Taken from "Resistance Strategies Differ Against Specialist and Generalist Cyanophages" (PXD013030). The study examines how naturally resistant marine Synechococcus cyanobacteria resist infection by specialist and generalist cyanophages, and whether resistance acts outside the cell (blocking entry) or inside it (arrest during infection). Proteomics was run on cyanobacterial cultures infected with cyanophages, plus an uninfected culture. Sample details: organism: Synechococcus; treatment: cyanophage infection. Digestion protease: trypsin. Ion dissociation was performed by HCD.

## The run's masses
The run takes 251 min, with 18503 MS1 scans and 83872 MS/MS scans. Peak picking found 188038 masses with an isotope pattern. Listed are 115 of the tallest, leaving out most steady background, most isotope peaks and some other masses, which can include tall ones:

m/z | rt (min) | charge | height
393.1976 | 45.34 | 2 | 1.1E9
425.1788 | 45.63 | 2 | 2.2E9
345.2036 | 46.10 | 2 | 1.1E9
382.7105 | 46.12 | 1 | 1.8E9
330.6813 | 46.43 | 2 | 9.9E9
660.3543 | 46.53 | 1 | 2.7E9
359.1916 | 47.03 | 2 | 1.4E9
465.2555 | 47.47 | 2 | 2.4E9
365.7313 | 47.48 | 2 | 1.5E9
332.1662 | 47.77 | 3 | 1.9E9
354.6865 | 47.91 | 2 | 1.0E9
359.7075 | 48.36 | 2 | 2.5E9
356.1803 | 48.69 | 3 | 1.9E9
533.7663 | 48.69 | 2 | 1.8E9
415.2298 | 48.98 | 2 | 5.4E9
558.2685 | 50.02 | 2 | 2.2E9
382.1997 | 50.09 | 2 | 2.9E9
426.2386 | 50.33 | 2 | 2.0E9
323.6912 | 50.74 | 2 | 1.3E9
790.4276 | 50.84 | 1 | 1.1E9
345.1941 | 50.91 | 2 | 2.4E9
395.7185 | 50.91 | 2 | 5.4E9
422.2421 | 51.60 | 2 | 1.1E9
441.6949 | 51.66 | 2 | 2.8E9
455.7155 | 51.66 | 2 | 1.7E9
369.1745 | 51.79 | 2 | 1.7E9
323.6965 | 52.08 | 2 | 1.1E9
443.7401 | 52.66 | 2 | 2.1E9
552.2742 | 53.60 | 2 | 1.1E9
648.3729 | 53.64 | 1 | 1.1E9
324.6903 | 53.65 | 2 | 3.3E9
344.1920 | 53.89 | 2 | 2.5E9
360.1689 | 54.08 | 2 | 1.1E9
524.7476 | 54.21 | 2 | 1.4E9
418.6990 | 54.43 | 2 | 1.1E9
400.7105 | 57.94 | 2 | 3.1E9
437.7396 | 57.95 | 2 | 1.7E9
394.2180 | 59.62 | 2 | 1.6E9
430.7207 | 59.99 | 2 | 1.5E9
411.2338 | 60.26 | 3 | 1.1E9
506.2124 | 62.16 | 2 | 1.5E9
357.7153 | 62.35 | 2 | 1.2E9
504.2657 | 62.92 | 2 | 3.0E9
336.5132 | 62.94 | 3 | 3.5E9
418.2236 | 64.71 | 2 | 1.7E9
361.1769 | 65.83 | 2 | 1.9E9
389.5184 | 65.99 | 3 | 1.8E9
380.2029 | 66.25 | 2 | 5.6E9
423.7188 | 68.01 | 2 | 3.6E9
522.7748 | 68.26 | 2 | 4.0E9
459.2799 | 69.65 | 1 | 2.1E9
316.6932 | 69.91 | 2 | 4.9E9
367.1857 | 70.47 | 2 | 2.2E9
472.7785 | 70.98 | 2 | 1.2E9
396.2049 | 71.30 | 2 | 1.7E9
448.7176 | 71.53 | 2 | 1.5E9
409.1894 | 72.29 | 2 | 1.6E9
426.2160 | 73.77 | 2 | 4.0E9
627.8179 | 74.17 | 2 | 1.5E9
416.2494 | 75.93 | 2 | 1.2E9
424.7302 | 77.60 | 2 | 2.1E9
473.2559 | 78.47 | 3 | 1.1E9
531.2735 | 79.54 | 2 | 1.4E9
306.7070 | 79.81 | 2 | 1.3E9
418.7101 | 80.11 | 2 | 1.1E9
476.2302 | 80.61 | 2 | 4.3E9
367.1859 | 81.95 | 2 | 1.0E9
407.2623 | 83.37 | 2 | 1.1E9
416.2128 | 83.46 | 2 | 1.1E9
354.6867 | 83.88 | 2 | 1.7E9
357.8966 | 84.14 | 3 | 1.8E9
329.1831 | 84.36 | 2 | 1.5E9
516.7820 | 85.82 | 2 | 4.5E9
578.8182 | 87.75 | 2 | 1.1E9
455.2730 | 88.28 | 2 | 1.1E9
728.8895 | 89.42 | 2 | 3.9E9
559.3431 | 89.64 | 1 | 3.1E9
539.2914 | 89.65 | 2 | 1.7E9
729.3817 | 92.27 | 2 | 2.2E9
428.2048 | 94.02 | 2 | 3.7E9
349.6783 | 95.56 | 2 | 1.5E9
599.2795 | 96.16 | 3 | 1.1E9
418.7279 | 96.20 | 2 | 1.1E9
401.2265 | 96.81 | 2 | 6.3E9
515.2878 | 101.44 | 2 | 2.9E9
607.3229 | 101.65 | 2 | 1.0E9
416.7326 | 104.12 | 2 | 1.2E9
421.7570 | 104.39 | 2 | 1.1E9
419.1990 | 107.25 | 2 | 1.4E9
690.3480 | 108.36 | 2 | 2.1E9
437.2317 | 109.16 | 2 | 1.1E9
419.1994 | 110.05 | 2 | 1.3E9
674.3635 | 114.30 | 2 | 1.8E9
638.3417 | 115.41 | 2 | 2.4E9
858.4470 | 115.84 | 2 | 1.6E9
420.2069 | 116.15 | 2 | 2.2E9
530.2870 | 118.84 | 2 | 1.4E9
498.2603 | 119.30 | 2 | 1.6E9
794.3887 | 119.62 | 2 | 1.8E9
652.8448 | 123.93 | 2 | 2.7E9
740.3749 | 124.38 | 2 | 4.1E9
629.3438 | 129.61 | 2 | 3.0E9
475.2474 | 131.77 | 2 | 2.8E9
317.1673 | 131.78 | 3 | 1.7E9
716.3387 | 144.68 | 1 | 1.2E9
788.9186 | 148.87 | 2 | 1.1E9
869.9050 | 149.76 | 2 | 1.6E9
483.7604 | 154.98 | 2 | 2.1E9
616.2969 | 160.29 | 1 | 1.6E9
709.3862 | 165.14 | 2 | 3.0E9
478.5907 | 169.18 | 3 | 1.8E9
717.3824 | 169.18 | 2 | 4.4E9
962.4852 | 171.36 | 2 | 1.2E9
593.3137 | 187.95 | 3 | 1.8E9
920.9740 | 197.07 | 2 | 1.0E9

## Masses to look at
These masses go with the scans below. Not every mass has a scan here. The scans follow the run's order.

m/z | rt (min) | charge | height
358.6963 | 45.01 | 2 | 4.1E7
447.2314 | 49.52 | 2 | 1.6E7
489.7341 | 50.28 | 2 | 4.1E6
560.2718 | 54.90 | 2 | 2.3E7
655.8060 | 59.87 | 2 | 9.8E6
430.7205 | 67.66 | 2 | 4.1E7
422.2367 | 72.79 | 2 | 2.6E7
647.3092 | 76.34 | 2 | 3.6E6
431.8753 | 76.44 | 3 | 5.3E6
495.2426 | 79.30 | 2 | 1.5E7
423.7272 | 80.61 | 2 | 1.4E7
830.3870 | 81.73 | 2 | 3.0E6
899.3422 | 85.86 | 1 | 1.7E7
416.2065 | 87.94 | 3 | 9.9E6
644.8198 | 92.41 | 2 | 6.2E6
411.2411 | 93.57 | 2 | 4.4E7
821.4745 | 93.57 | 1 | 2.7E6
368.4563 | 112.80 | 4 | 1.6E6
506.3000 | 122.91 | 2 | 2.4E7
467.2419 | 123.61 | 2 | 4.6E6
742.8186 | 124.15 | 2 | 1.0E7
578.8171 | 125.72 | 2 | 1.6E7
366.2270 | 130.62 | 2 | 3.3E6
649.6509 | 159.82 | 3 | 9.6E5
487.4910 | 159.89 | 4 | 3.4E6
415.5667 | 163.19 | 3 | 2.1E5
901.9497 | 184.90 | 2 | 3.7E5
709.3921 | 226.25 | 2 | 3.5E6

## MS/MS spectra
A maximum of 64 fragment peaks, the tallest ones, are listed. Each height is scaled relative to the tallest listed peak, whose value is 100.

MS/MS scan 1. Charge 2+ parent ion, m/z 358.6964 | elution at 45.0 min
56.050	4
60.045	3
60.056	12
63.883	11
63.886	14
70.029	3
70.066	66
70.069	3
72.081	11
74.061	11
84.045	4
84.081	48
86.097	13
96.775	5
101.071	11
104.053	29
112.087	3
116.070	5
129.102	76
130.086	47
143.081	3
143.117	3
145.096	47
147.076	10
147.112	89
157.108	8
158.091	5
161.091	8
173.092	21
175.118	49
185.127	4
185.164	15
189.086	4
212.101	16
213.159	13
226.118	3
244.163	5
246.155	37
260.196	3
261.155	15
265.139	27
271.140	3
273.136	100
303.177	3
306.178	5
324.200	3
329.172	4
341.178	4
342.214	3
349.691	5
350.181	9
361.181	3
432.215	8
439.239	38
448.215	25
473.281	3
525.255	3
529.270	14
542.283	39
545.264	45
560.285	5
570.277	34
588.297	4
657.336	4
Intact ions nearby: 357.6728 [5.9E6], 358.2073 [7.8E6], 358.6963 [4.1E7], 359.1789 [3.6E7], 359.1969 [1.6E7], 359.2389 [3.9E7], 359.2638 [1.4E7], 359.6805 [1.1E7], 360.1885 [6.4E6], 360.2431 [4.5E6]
Peak annotations: 70.07 is immonium P, 84.08 is immonium K-NH3, 104.05 is immonium M, 112.09 is immonium R-NH3, 129.10 is y1-H2O, 130.09 is y1-NH3, 147.11 is y1, 226.12 is int PGA, 349.69 is parent-H2O(2+), 350.18 is parent-NH3(2+), 439.24 is b5, 542.28 is a6, 560.29 is y6, 570.28 is b6
Hits:
1. RPGAGMK | 0.80

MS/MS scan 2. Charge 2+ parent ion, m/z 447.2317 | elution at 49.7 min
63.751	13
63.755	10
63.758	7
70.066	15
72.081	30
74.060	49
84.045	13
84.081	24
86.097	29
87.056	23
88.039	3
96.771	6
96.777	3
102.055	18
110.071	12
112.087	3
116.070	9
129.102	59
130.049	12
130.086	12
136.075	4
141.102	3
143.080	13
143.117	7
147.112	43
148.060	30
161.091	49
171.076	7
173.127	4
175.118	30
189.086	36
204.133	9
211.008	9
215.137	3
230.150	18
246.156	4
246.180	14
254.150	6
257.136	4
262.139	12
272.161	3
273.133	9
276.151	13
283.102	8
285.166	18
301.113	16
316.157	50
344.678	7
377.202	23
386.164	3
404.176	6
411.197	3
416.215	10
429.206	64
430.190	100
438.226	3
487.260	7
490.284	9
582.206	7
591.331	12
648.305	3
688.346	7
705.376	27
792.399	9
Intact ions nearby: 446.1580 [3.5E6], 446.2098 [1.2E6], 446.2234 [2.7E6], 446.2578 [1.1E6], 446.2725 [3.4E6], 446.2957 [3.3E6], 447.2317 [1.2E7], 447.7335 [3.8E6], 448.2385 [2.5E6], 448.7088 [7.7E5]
Peak annotations: 74.06 is a1, 84.05 is immonium E-H2O, 84.08 is immonium K-NH3, 86.10 is immonium L/I, 87.06 is immonium N, 102.06 is immonium E, 130.05 is y1-H2O, 148.06 is y1, 161.09 is a2, 171.08 is b2-H2O, 189.09 is b2, 276.15 is y2, 344.68 is y6-NH3(2+), 377.20 is y3, 386.16 is b4-H2O, 404.18 is b4, 416.22 is int SNTI, 438.23 is parent-H2O(2+), 490.28 is y4, 591.33 is y5, 688.35 is y6-NH3, 705.38 is y6, 792.40 is y7
Hits:
1. TSNTITKE | 0.99

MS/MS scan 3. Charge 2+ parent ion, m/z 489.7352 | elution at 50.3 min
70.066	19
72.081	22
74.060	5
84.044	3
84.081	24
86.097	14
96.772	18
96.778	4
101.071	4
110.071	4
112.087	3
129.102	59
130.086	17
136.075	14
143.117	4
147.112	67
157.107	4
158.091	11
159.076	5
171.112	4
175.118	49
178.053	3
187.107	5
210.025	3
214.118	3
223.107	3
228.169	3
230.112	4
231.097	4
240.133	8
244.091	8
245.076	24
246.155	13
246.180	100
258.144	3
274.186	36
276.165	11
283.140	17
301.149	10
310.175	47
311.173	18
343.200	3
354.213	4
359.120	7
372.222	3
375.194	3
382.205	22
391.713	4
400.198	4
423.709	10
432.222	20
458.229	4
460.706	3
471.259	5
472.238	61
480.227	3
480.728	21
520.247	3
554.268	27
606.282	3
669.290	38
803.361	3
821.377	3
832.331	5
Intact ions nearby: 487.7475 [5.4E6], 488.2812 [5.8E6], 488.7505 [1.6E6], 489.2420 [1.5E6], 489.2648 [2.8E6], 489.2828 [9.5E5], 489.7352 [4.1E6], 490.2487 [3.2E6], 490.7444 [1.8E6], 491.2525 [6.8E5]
Peak annotations: 70.07 is immonium P, 84.04 is immonium Q-NH3, 84.08 is immonium K-NH3, 101.07 is immonium Q, 112.09 is immonium R-NH3, 129.10 is y1-H2O, 130.09 is y1-NH3, 136.08 is immonium Y, 147.11 is y1, 244.09 is b2, 310.18 is y2, 400.20 is b3, 423.71 is y7-NH3(2+), 432.22 is y7(2+), 480.23 is b4-NH3, 480.73 is parent-H2O(2+), 554.27 is b5, 669.29 is b6
Hits:
1. DQRPGDYK | 0.99

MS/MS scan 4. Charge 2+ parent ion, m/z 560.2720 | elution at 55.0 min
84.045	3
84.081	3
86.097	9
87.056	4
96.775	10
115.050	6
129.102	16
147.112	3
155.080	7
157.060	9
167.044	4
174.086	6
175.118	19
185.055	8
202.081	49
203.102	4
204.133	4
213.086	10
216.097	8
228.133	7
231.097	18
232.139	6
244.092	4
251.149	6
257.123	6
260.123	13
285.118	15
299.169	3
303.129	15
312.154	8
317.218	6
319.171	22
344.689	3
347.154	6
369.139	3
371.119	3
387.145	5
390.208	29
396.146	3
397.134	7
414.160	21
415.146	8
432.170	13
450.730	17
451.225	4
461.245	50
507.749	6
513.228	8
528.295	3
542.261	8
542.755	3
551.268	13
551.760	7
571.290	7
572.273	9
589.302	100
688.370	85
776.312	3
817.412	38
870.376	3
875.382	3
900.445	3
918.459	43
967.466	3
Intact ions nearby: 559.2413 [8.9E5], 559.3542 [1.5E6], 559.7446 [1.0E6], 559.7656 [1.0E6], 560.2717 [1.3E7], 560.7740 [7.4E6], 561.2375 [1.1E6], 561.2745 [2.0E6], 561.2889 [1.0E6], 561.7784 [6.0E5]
Peak annotations: 84.05 is immonium E-H2O, 87.06 is immonium N, 174.09 is a2, 175.12 is y1, 185.06 is b2-NH3, 202.08 is b2, 203.10 is int TE-CO, 213.09 is int TE-H2O, 216.10 is int NT, 228.13 is int VQ, 231.10 is int TE, 232.14 is y2, 285.12 is b3-H2O, 299.17 is int VQA, 303.13 is b3, 319.17 is y3, 344.69 is y7(2+), 390.21 is y4, 414.16 is b4-H2O, 415.15 is b4-NH3, 432.17 is b4, 450.73 is y9-H2O(2+), 451.23 is y9-NH3(2+), 461.25 is y5, 507.75 is y10-H2O(2+), 513.23 is b5-H2O, 551.27 is parent-H2O(2+), 551.76 is parent-NH3(2+), 571.29 is y6-H2O, 572.27 is y6-NH3, 589.30 is y6, 688.37 is y7, 817.41 is y8, 900.45 is y9-H2O, 918.46 is y9
Hits:
1. SNTEVQAASGR | 0.99

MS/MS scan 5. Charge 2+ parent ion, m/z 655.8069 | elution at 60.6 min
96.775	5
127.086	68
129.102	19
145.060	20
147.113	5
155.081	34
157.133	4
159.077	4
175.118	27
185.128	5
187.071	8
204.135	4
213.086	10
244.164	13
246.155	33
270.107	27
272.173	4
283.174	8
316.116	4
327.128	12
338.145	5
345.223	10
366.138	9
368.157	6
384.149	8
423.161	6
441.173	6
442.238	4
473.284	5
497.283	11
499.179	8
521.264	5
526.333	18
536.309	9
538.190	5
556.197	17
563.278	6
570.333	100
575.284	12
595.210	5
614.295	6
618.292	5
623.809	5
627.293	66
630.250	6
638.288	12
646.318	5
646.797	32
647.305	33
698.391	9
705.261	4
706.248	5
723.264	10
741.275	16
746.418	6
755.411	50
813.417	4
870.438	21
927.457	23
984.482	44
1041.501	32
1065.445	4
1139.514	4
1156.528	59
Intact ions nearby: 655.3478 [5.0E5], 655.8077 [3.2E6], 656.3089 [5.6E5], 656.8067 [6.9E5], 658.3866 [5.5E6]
Peak annotations: 129.10 is y1-H2O, 147.11 is y1, 159.08 is a2, 187.07 is b2, 244.16 is y2, 316.12 is b3, 526.33 is y5, 646.80 is parent-NH3(2+), 746.42 is y7
Hits:
1. DAEM(ox)TGYPGKPK at M+1 | 0.75

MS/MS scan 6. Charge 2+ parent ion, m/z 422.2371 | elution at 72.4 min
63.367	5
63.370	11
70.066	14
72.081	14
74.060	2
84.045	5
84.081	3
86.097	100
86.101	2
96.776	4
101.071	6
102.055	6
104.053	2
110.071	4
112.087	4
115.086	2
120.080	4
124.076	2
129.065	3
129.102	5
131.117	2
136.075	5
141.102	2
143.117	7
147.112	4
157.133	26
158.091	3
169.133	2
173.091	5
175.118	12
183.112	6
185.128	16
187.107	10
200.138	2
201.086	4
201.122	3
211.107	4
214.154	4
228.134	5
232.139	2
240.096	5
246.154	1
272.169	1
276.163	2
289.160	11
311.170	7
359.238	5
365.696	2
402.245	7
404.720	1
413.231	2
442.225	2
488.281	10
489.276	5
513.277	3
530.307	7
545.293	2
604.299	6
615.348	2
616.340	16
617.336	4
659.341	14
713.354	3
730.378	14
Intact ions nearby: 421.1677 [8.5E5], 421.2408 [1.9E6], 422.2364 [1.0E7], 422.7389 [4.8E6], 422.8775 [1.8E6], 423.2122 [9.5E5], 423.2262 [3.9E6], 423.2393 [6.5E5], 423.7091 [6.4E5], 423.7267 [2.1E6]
Peak annotations: 84.05 is immonium E-H2O, 86.10 is immonium L/I, 101.07 is immonium Q, 102.06 is immonium E, 112.09 is immonium R-NH3, 157.13 is a2, 158.09 is y1-NH3, 173.09 is int AE-CO, 175.12 is y1, 185.13 is b2, 201.09 is int AE, 228.13 is int LGG, 232.14 is y2, 289.16 is y3, 365.70 is y7(2+), 402.25 is y4, 413.23 is parent-H2O(2+), 442.23 is b4, 513.28 is y5-NH3, 530.31 is y5, 659.34 is y6, 713.35 is y7-NH3, 730.38 is y7
Hits:
1. LAEQLGGR | 0.99

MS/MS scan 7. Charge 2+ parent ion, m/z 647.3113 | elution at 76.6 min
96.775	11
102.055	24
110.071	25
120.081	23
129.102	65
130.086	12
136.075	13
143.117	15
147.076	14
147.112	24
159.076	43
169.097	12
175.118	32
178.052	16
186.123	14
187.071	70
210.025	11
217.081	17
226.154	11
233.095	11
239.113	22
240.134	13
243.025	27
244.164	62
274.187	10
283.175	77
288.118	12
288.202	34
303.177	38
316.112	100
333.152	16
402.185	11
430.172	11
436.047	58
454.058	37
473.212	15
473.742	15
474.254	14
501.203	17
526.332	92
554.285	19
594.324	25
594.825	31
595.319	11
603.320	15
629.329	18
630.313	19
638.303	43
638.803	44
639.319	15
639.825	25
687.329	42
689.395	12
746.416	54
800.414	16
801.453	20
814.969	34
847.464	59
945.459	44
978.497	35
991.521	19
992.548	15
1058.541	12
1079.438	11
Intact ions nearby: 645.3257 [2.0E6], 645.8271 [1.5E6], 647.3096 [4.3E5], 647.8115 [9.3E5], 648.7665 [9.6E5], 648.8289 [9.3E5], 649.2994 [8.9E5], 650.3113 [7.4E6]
Peak annotations: 102.06 is immonium E, 129.10 is y1-H2O, 130.09 is y1-NH3, 136.08 is immonium Y, 147.11 is y1, 159.08 is a2, 187.07 is b2, 226.15 is y2-H2O, 244.16 is y2, 283.18 is int PGK, 288.12 is a3, 316.11 is b3, 526.33 is y5, 638.30 is parent-H2O(2+), 638.80 is parent-H2O(2+) 13C, 689.40 is y6, 746.42 is y7, 847.46 is y8, 978.50 is y9
Hits:
1. DAEMTGYPGKPK | 0.99

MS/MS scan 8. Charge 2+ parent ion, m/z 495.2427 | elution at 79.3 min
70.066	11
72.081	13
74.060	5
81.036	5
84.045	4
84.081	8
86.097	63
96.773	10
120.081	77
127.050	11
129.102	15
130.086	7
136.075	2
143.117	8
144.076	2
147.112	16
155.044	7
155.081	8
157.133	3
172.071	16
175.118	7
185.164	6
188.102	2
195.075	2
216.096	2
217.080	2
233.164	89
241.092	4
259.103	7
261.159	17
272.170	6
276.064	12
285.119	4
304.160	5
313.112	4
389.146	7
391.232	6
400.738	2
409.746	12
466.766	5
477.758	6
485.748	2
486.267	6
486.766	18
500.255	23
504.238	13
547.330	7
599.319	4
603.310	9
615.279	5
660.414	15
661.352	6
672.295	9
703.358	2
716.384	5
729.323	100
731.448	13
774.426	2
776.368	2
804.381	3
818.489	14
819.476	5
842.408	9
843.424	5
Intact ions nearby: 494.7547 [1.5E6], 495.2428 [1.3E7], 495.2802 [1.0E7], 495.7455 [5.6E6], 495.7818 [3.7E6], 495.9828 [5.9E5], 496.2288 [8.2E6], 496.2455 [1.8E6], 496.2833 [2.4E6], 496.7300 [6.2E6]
Peak annotations: 70.07 is immonium P, 86.10 is immonium L/I, 120.08 is immonium F, 175.12 is y1, 233.16 is a2, 261.16 is b2, 272.17 is y2, 500.26 is y4, 615.28 is y5, 672.30 is y6, 729.32 is y7, 842.41 is y8
Hits:
1. FLGGN(deam)NNPR | 0.98

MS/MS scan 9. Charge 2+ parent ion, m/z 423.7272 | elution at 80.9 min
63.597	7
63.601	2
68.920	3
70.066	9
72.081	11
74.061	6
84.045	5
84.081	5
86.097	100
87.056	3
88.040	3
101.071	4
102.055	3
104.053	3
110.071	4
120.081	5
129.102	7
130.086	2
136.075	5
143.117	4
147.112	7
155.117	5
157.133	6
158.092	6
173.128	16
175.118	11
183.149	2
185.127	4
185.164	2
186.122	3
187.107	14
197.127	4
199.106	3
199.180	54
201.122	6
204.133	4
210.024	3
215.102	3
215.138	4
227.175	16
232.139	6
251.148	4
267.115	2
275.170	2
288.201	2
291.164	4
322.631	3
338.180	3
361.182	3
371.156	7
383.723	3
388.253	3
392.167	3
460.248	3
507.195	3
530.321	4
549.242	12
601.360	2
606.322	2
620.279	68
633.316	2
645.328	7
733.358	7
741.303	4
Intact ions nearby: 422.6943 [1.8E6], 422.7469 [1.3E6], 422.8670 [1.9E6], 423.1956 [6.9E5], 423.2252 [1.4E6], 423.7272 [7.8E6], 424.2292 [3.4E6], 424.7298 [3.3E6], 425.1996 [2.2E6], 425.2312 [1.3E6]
Peak annotations: 84.05 is immonium E-H2O, 86.10 is immonium L/I, 102.06 is immonium E, 104.05 is immonium M, 157.13 is int IA-CO, 158.09 is y1-NH3, 175.12 is y1, 185.13 is int IA, 199.18 is a2, 227.18 is b2, 232.14 is y2, 361.18 is y3, 549.24 is y5, 620.28 is y6, 733.36 is y7
Hits:
1. IIAGMEGR | 0.99

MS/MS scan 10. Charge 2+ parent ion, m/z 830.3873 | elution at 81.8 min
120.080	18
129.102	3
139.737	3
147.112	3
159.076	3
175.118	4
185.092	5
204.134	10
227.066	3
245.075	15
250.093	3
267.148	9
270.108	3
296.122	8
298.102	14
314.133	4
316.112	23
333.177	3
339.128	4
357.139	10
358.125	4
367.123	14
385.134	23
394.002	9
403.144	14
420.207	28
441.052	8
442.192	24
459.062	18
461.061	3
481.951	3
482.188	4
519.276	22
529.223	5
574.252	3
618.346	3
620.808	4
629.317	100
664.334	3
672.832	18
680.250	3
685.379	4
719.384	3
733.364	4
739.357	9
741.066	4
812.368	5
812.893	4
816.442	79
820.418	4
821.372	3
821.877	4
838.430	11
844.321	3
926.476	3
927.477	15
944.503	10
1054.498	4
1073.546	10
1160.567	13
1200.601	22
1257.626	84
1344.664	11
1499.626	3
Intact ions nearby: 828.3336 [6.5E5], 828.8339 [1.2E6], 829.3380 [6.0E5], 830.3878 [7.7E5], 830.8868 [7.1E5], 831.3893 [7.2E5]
Peak annotations: 129.10 is y1-H2O, 147.11 is y1, 159.08 is int AS, 185.09 is int SP, 227.07 is b2-H2O, 245.08 is b2, 296.12 is int PSE-H2O, 298.10 is b3-H2O, 314.13 is int PSE, 316.11 is b3, 333.18 is y2, 385.13 is b4-H2O, 403.14 is b4, 420.21 is y3, 442.19 is int PSEQ, 482.19 is b5-H2O, 519.28 is y4, 618.35 is y5, 620.81 is y11-NH3(2+), 629.32 is y11(2+), 672.83 is y12(2+), 719.38 is y6, 816.44 is y7, 821.37 is parent-H2O(2+), 821.88 is parent-NH3(2+), 844.32 is b8, 927.48 is y8-NH3, 944.50 is y8, 1073.55 is y9, 1160.57 is y10, 1257.63 is y11, 1344.66 is y12
Hits:
1. EDASPSEQPTVVSE(cam)K | 0.65
2. EDASPSEQPTVVSEK(cam) | 0.10
The site of the modification is ambiguous.

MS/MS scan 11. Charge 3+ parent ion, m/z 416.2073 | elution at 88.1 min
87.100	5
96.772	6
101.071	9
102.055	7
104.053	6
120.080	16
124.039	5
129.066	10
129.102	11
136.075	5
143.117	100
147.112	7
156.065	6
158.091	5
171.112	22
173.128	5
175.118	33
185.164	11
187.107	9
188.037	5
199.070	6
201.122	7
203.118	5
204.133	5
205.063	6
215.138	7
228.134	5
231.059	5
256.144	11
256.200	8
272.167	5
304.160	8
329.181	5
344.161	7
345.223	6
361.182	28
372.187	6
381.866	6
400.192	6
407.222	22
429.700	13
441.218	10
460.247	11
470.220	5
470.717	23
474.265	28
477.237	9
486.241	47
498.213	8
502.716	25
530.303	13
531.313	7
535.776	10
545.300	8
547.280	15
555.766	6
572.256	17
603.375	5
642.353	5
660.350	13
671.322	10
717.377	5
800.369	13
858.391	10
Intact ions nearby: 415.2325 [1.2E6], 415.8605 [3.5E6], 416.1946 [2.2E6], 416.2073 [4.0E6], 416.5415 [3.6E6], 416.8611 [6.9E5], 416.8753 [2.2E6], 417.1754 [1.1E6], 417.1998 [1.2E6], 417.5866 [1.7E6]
Peak annotations: no ion series assigned
Hits: unknown

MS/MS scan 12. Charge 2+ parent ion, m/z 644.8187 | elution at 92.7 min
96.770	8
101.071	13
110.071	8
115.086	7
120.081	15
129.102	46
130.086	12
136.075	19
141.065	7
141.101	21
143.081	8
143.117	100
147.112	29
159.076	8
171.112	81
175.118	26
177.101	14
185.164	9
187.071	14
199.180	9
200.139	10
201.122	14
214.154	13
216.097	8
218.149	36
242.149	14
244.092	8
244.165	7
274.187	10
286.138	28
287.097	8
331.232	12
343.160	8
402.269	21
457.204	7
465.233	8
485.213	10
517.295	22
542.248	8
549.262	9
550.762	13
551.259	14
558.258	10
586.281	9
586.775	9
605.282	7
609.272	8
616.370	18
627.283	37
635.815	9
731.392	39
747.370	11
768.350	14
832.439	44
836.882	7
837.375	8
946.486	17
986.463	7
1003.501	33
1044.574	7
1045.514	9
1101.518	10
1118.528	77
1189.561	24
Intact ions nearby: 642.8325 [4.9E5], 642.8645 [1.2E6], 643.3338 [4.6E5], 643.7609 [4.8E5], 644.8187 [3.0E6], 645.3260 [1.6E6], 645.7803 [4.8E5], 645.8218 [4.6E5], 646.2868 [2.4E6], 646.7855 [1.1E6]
Peak annotations: 129.10 is y1-H2O, 130.09 is y1-NH3, 143.12 is a2, 147.11 is y1, 159.08 is int AD-CO, 171.11 is b2, 187.07 is int AD, 200.14 is y2-H2O, 201.12 is y2-NH3, 216.10 is int NT, 218.15 is y2, 244.09 is int ADG, 286.14 is b3, 287.10 is int DGN, 331.23 is y3, 343.16 is b4, 402.27 is y4, 457.20 is b5, 465.23 is y9-NH3(2+), 517.30 is y5, 550.76 is y11-H2O(2+), 551.26 is y11-NH3(2+), 586.28 is y12-H2O(2+), 586.78 is y12-NH3(2+), 616.37 is y6, 635.82 is parent-H2O(2+), 731.39 is y7, 832.44 is y8, 946.49 is y9, 1003.50 is y10, 1118.53 is y11, 1189.56 is y12
Hits:
1. VADGNTDVDAIAK | 0.99

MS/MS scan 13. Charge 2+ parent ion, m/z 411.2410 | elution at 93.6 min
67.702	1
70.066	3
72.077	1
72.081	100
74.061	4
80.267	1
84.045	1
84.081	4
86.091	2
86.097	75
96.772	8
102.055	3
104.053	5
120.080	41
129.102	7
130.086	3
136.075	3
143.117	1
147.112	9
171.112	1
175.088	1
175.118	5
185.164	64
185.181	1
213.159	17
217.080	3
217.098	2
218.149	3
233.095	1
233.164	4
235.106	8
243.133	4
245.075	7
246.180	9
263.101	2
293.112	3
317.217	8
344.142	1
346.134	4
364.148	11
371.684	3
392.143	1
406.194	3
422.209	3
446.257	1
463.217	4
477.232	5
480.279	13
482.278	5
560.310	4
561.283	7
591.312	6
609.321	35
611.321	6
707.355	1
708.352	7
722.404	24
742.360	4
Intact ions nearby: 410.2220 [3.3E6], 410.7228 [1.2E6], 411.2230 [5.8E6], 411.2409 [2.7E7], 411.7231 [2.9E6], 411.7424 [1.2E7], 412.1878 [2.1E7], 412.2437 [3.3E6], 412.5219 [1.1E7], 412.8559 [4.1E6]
Peak annotations: 72.08 is immonium V, 84.05 is immonium E-H2O, 84.08 is immonium K-NH3, 86.10 is immonium L/I, 102.06 is immonium E, 129.10 is y1-H2O, 130.09 is y1-NH3, 136.08 is immonium Y, 143.12 is int AV-CO, 147.11 is y1, 171.11 is int AV, 185.16 is a2, 213.16 is b2, 235.11 is int YA, 243.13 is int LE, 246.18 is y2, 293.11 is int EY, 317.22 is y3, 364.15 is int EYA, 406.19 is int LEY, 463.22 is int EYAV, 477.23 is int LEYA, 480.28 is y4, 591.31 is y5-H2O, 609.32 is y5, 722.40 is y6
Hits:
1. VLEYAVK | 0.99
Probable co-eluting peptide: FDETMEAHVR [z=3] - 175.12 is y1, 263.10 is b2, 392.14 is b3, 482.28 is y4, 611.32 is y5, 742.36 is y6

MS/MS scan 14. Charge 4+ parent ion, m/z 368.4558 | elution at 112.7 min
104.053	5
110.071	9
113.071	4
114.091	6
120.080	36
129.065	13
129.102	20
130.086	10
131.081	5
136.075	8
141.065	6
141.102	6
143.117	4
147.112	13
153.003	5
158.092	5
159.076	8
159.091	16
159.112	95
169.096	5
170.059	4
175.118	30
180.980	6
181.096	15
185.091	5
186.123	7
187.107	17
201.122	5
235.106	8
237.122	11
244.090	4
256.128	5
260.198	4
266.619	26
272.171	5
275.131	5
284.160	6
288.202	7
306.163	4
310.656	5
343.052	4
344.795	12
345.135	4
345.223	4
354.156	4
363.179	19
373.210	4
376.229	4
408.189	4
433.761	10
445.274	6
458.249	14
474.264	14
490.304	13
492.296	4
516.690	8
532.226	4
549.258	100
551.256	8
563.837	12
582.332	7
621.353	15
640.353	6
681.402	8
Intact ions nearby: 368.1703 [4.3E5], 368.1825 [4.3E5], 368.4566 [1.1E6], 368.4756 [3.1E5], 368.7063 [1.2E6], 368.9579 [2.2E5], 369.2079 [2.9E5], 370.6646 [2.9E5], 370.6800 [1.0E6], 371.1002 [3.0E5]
Peak annotations: 110.07 is immonium H, 120.08 is immonium F, 129.10 is y1-H2O, 130.09 is y1-NH3, 131.08 is a2, 141.07 is b2-H2O, 147.11 is y1, 159.08 is b2, 244.09 is int GAD, 260.20 is y2, 345.14 is b4, 376.23 is y9(3+), 433.76 is y7(2+), 445.27 is y4, 490.30 is y8(2+), 563.84 is y9(2+), 582.33 is y5, 621.35 is y10(2+), 681.40 is y6
Hits:
1. TGADFLK(cam)VHGQIK | 0.90

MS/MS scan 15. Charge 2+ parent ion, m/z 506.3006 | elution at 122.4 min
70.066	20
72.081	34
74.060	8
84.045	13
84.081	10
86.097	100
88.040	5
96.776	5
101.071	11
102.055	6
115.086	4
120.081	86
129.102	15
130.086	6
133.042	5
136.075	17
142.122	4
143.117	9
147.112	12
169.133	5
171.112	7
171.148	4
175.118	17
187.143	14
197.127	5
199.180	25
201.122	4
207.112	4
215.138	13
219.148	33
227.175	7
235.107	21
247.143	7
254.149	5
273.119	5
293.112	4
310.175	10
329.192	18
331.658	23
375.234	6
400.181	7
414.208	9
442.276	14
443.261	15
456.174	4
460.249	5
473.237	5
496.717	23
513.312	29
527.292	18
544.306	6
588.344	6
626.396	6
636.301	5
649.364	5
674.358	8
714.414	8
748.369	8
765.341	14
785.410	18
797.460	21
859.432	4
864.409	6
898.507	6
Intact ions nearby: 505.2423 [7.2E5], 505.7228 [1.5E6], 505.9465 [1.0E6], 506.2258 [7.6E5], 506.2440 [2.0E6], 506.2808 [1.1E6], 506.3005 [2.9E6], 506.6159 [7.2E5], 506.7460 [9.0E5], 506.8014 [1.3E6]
Peak annotations: 70.07 is immonium P, 74.06 is immonium T, 86.10 is immonium L/I, 175.12 is y1, 187.14 is a2, 197.13 is b2-H2O, 215.14 is b2, 254.15 is b3-H2O, 273.12 is int TGN, 329.19 is y3, 442.28 is y4, 513.31 is y5, 626.40 is y6, 797.46 is y8, 898.51 is y9
Hits:
1. LTGNLALPGR | 0.99

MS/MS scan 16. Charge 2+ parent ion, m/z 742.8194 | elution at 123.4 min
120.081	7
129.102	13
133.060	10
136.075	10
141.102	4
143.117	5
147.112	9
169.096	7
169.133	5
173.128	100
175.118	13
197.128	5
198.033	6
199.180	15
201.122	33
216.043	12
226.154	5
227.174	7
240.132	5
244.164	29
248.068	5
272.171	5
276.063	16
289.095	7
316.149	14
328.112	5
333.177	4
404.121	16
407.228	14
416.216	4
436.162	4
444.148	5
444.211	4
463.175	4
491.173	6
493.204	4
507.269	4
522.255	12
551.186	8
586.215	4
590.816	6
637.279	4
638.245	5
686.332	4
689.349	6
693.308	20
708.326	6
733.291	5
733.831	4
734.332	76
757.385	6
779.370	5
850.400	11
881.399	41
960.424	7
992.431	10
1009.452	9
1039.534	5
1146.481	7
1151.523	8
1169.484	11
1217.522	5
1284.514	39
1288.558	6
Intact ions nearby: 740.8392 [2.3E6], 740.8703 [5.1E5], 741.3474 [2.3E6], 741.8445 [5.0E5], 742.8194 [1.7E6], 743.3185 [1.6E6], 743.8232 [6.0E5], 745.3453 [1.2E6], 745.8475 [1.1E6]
Peak annotations: 120.08 is immonium F, 129.10 is y1-H2O, 136.08 is immonium Y, 147.11 is y1, 173.13 is a2, 201.12 is b2, 226.15 is y2-H2O, 244.16 is y2, 248.07 is int DC(cam)-CO, 276.06 is int DC(cam), 289.10 is int C(cam)Q, 316.15 is b3, 328.11 is int PDD, 404.12 is int DC(cam)Q, 407.23 is y3, 436.16 is int C(cam)QF, 491.17 is int PDDY, 522.26 is y4, 551.19 is int DC(cam)QF, 637.28 is y5, 733.29 is b6-H2O, 734.33 is y6, 881.40 is y7, 992.43 is y8-NH3, 1009.45 is y8, 1169.48 is y9, 1284.51 is y10
Hits:
1. TVDC(cam)QFPDDYPK | 0.99

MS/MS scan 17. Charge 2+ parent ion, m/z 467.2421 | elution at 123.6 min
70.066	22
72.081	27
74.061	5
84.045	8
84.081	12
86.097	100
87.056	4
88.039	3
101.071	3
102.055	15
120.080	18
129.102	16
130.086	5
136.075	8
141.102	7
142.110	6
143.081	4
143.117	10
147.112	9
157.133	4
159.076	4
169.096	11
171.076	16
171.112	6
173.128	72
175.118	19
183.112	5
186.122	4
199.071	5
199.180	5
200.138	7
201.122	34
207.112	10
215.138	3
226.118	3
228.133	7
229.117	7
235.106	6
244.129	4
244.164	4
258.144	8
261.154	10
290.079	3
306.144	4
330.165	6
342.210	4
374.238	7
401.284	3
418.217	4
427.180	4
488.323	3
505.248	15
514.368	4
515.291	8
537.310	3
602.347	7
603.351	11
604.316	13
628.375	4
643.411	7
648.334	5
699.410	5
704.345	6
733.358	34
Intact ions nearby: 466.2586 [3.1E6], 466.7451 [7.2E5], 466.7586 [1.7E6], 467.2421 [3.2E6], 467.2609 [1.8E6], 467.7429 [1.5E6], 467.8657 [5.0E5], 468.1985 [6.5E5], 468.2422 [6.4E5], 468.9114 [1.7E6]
Peak annotations: 72.08 is immonium V, 84.05 is immonium E-H2O, 86.10 is immonium L/I, 102.06 is immonium E, 173.13 is a2, 175.12 is y1, 183.11 is b2-H2O, 201.12 is b2, 226.12 is int VSG-H2O, 229.12 is int EV, 244.13 is int VSG, 330.17 is b3, 418.22 is y3, 505.25 is y4, 604.32 is y5, 733.36 is y6
Hits:
1. SIEVSGWR | 0.98

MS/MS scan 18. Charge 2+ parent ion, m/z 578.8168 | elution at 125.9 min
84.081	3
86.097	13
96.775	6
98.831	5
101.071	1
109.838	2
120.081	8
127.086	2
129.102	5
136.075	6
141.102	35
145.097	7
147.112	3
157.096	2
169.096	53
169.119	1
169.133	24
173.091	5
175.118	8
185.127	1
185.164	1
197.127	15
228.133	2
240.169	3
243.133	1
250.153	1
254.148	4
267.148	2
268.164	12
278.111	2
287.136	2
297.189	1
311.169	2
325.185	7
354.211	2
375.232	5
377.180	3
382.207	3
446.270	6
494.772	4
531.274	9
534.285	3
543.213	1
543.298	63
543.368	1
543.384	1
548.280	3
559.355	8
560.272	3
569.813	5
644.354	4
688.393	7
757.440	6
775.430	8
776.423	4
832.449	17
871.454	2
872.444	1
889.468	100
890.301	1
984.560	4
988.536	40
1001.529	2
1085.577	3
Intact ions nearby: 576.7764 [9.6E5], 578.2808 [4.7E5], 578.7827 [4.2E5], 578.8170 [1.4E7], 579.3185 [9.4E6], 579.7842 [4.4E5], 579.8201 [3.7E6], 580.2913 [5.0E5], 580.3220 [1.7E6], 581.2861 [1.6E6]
Peak annotations: 86.10 is immonium L/I, 129.10 is int VG-CO, 141.10 is a2, 157.10 is int VG, 169.10 is b2, 169.13 is int PV-CO, 175.12 is y1, 185.13 is int LA, 197.13 is int PV, 240.17 is a3, 243.13 is int EL, 250.15 is b3-H2O, 254.15 is int PVG, 268.16 is b3, 297.19 is a4, 311.17 is int PVGG, 325.19 is b4, 354.21 is a5, 375.23 is y3, 382.21 is b5, 446.27 is y4, 494.77 is y10(2+), 543.30 is y11(2+), 559.36 is y5, 569.81 is parent-H2O(2+), 688.39 is y6, 775.43 is y7, 832.45 is y8, 871.45 is y9-H2O, 872.44 is y9-NH3, 889.47 is y9, 988.54 is y10
Hits:
1. APVGGSELASLR | 0.99

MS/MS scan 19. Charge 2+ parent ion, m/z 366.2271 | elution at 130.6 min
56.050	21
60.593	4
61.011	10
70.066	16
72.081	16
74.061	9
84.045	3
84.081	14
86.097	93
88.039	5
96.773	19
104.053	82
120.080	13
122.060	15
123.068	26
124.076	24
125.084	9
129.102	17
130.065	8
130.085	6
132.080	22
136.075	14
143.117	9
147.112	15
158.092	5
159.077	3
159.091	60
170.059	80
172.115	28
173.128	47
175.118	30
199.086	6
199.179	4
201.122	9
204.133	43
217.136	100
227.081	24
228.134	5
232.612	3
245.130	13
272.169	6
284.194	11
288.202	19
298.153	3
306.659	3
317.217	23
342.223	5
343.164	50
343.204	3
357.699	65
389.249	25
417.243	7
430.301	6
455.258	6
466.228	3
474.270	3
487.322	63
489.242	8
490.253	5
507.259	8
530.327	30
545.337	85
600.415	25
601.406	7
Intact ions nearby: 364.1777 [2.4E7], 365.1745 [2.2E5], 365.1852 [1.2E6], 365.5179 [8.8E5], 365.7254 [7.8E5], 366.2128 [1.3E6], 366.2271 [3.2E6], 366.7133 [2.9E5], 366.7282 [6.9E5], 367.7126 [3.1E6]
Peak annotations: 84.08 is immonium K-NH3, 86.10 is immonium L/I, 104.05 is immonium M, 129.10 is y1-H2O, 130.09 is y1-NH3, 147.11 is y1, 204.13 is y2, 217.14 is a2, 245.13 is b2, 284.19 is int LGL, 317.22 is y3, 430.30 is y4, 487.32 is y5
Hits:
1. MLGLIGK | 0.99

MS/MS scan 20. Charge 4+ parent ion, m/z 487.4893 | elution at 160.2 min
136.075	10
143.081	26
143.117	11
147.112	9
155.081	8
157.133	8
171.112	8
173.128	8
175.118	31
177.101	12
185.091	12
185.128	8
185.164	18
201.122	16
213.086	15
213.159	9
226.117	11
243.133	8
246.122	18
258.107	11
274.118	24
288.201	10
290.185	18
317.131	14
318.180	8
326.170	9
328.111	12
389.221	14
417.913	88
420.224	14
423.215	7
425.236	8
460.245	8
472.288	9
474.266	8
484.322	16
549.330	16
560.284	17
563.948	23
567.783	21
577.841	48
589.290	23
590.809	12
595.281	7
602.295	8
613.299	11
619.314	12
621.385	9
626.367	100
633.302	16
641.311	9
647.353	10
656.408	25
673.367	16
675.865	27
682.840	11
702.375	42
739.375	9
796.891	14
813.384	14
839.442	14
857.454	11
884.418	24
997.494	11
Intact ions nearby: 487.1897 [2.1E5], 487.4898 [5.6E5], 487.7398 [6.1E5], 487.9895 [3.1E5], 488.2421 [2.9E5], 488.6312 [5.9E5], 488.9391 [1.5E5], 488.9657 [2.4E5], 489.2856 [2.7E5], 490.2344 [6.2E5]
Peak annotations: 143.08 is b2, 175.12 is y1, 258.11 is b3, 326.17 is int PDL, 328.11 is int DPD, 423.22 is y15(4+), 425.24 is int PDLV, 563.95 is y15(3+), 567.78 is b11(2+), 602.30 is y16(3+), 613.30 is y5, 633.30 is y11(2+), 682.84 is y12(2+), 739.38 is y13(2+), 796.89 is y14(2+), 813.38 is b8, 884.42 is y8, 997.49 is y9
Hits:
1. AADPDLVMHLAAESHVDR | 0.99

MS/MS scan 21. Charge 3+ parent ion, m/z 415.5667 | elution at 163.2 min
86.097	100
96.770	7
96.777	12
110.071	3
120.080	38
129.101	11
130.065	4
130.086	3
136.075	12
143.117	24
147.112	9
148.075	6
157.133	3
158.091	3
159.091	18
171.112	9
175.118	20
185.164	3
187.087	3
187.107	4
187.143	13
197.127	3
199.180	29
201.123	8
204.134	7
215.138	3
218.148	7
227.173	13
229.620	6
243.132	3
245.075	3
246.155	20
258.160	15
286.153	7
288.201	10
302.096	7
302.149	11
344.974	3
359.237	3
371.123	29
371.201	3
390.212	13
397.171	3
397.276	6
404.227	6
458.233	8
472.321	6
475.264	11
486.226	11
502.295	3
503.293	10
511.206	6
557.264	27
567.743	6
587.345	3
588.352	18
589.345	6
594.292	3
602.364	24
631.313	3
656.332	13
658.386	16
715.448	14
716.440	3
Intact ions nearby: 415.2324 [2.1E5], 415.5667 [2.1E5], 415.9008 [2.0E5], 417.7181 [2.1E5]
Peak annotations: 86.10 is immonium L/I, 129.10 is y1-H2O, 130.09 is y1-NH3, 147.11 is y1, 159.09 is immonium W, 201.12 is y2-NH3, 218.15 is y2, 229.62 is y4-NH3(2+), 371.20 is b3, 404.23 is y3, 458.23 is y4-NH3, 475.26 is y4, 486.23 is b4, 557.26 is b5, 588.35 is y5, 656.33 is b6
Hits:
1. DRVDAVLAWAK at M+1 | 0.99

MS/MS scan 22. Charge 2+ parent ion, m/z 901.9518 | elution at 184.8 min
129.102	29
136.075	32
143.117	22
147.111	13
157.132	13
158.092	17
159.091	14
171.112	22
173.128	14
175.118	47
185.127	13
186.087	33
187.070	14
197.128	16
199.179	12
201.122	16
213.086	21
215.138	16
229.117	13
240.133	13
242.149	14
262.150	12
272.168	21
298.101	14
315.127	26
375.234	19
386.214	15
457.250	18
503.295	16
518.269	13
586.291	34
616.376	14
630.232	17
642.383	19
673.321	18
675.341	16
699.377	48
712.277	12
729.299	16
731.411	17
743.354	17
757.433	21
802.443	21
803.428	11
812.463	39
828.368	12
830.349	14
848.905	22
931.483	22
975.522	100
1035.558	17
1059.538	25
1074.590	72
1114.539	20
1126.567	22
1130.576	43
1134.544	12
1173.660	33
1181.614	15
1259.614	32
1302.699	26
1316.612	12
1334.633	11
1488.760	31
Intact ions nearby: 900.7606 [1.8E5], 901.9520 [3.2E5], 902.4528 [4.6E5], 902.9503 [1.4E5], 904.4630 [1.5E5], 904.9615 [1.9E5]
Peak annotations: 136.08 is immonium Y, 158.09 is a2, 175.12 is y1, 186.09 is b2, 187.07 is int EG, 201.12 is int EV-CO, 229.12 is int EV, 272.17 is y2, 298.10 is b3-NH3, 315.13 is b3, 386.21 is y3, 457.25 is y4, 586.29 is y5, 630.23 is b6, 699.38 is y6, 712.28 is b7-NH3, 729.30 is b7, 812.46 is y7, 828.37 is b8, 975.52 is y8, 1074.59 is y9, 1173.66 is y10, 1302.70 is y11, 1488.76 is y13
Hits:
1. NAEGEEVVYIIEANPR | 0.99
Probable co-eluting peptide: GLADWEAQEADLQLSR [z=2] - 171.11 is b2, 242.15 is b3, 262.15 is y2, 375.23 is y3, 503.30 is y4, 616.38 is y5, 802.44 is y7, 931.48 is y8, 1059.54 is y9, 1130.58 is y10, 1259.61 is y11

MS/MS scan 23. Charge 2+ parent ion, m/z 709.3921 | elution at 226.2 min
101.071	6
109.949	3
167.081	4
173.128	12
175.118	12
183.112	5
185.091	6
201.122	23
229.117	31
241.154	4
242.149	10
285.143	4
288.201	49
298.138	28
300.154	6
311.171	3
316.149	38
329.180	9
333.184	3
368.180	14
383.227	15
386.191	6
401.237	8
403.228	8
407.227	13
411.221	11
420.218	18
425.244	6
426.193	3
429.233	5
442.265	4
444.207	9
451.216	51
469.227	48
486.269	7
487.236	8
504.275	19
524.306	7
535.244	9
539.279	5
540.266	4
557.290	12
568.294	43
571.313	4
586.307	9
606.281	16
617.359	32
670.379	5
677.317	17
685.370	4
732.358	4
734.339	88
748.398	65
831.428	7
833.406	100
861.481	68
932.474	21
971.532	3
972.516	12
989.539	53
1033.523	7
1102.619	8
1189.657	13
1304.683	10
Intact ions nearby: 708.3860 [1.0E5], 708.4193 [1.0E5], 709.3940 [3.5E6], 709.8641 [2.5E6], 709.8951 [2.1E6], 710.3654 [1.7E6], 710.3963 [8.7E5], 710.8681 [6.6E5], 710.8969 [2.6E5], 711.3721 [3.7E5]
Peak annotations: 101.07 is immonium Q, 175.12 is y1, 201.12 is a2, 229.12 is b2, 242.15 is int LQ, 288.20 is y2, 298.14 is b3-H2O, 311.17 is int SLQ-H2O, 316.15 is b3, 329.18 is int SLQ, 401.24 is a4, 403.23 is y3, 411.22 is b4-H2O, 429.23 is b4, 442.27 is int SLQL, 444.21 is int DSLQ, 486.27 is y4-H2O, 504.28 is y4, 539.28 is b5-H2O, 540.27 is b5-NH3, 557.29 is b5, 617.36 is y5, 670.38 is b6, 748.40 is y6, 861.48 is y7, 971.53 is y8-H2O, 972.52 is y8-NH3, 989.54 is y8, 1102.62 is y9, 1189.66 is y10, 1304.68 is y11
Hits:
1. IDSLQLMLTDLR | 0.90

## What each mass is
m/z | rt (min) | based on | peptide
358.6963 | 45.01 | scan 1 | RPGAGMK (uncertain)
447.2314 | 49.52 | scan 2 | TSNTITKE
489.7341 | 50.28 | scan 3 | DQRPGDYK
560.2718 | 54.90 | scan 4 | SNTEVQAASGR
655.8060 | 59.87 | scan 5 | DAEM(ox)TGYPGKPK at M+1 (uncertain)
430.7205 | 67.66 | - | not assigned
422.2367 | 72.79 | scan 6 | LAEQLGGR
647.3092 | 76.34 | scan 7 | DAEMTGYPGKPK
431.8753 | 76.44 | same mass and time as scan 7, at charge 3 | DAEMTGYPGKPK
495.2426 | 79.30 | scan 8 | FLGGN(deam)NNPR
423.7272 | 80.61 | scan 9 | IIAGMEGR
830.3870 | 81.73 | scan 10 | EDASPSEQPTVVSE(cam)K (uncertain)
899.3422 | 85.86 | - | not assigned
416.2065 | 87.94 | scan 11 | not assigned
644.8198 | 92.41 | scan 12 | VADGNTDVDAIAK
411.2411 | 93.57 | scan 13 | VLEYAVK
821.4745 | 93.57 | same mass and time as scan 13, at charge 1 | VLEYAVK
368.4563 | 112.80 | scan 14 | TGADFLK(cam)VHGQIK
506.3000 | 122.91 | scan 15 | LTGNLALPGR
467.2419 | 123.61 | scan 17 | SIEVSGWR
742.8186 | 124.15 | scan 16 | TVDC(cam)QFPDDYPK
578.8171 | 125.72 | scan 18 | APVGGSELASLR
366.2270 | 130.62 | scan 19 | MLGLIGK
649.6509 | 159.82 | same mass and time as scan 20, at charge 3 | AADPDLVMHLAAESHVDR
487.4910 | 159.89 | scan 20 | AADPDLVMHLAAESHVDR
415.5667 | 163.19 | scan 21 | DRVDAVLAWAK at M+1
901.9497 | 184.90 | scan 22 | NAEGEEVVYIIEANPR
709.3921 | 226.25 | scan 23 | IDSLQLMLTDLR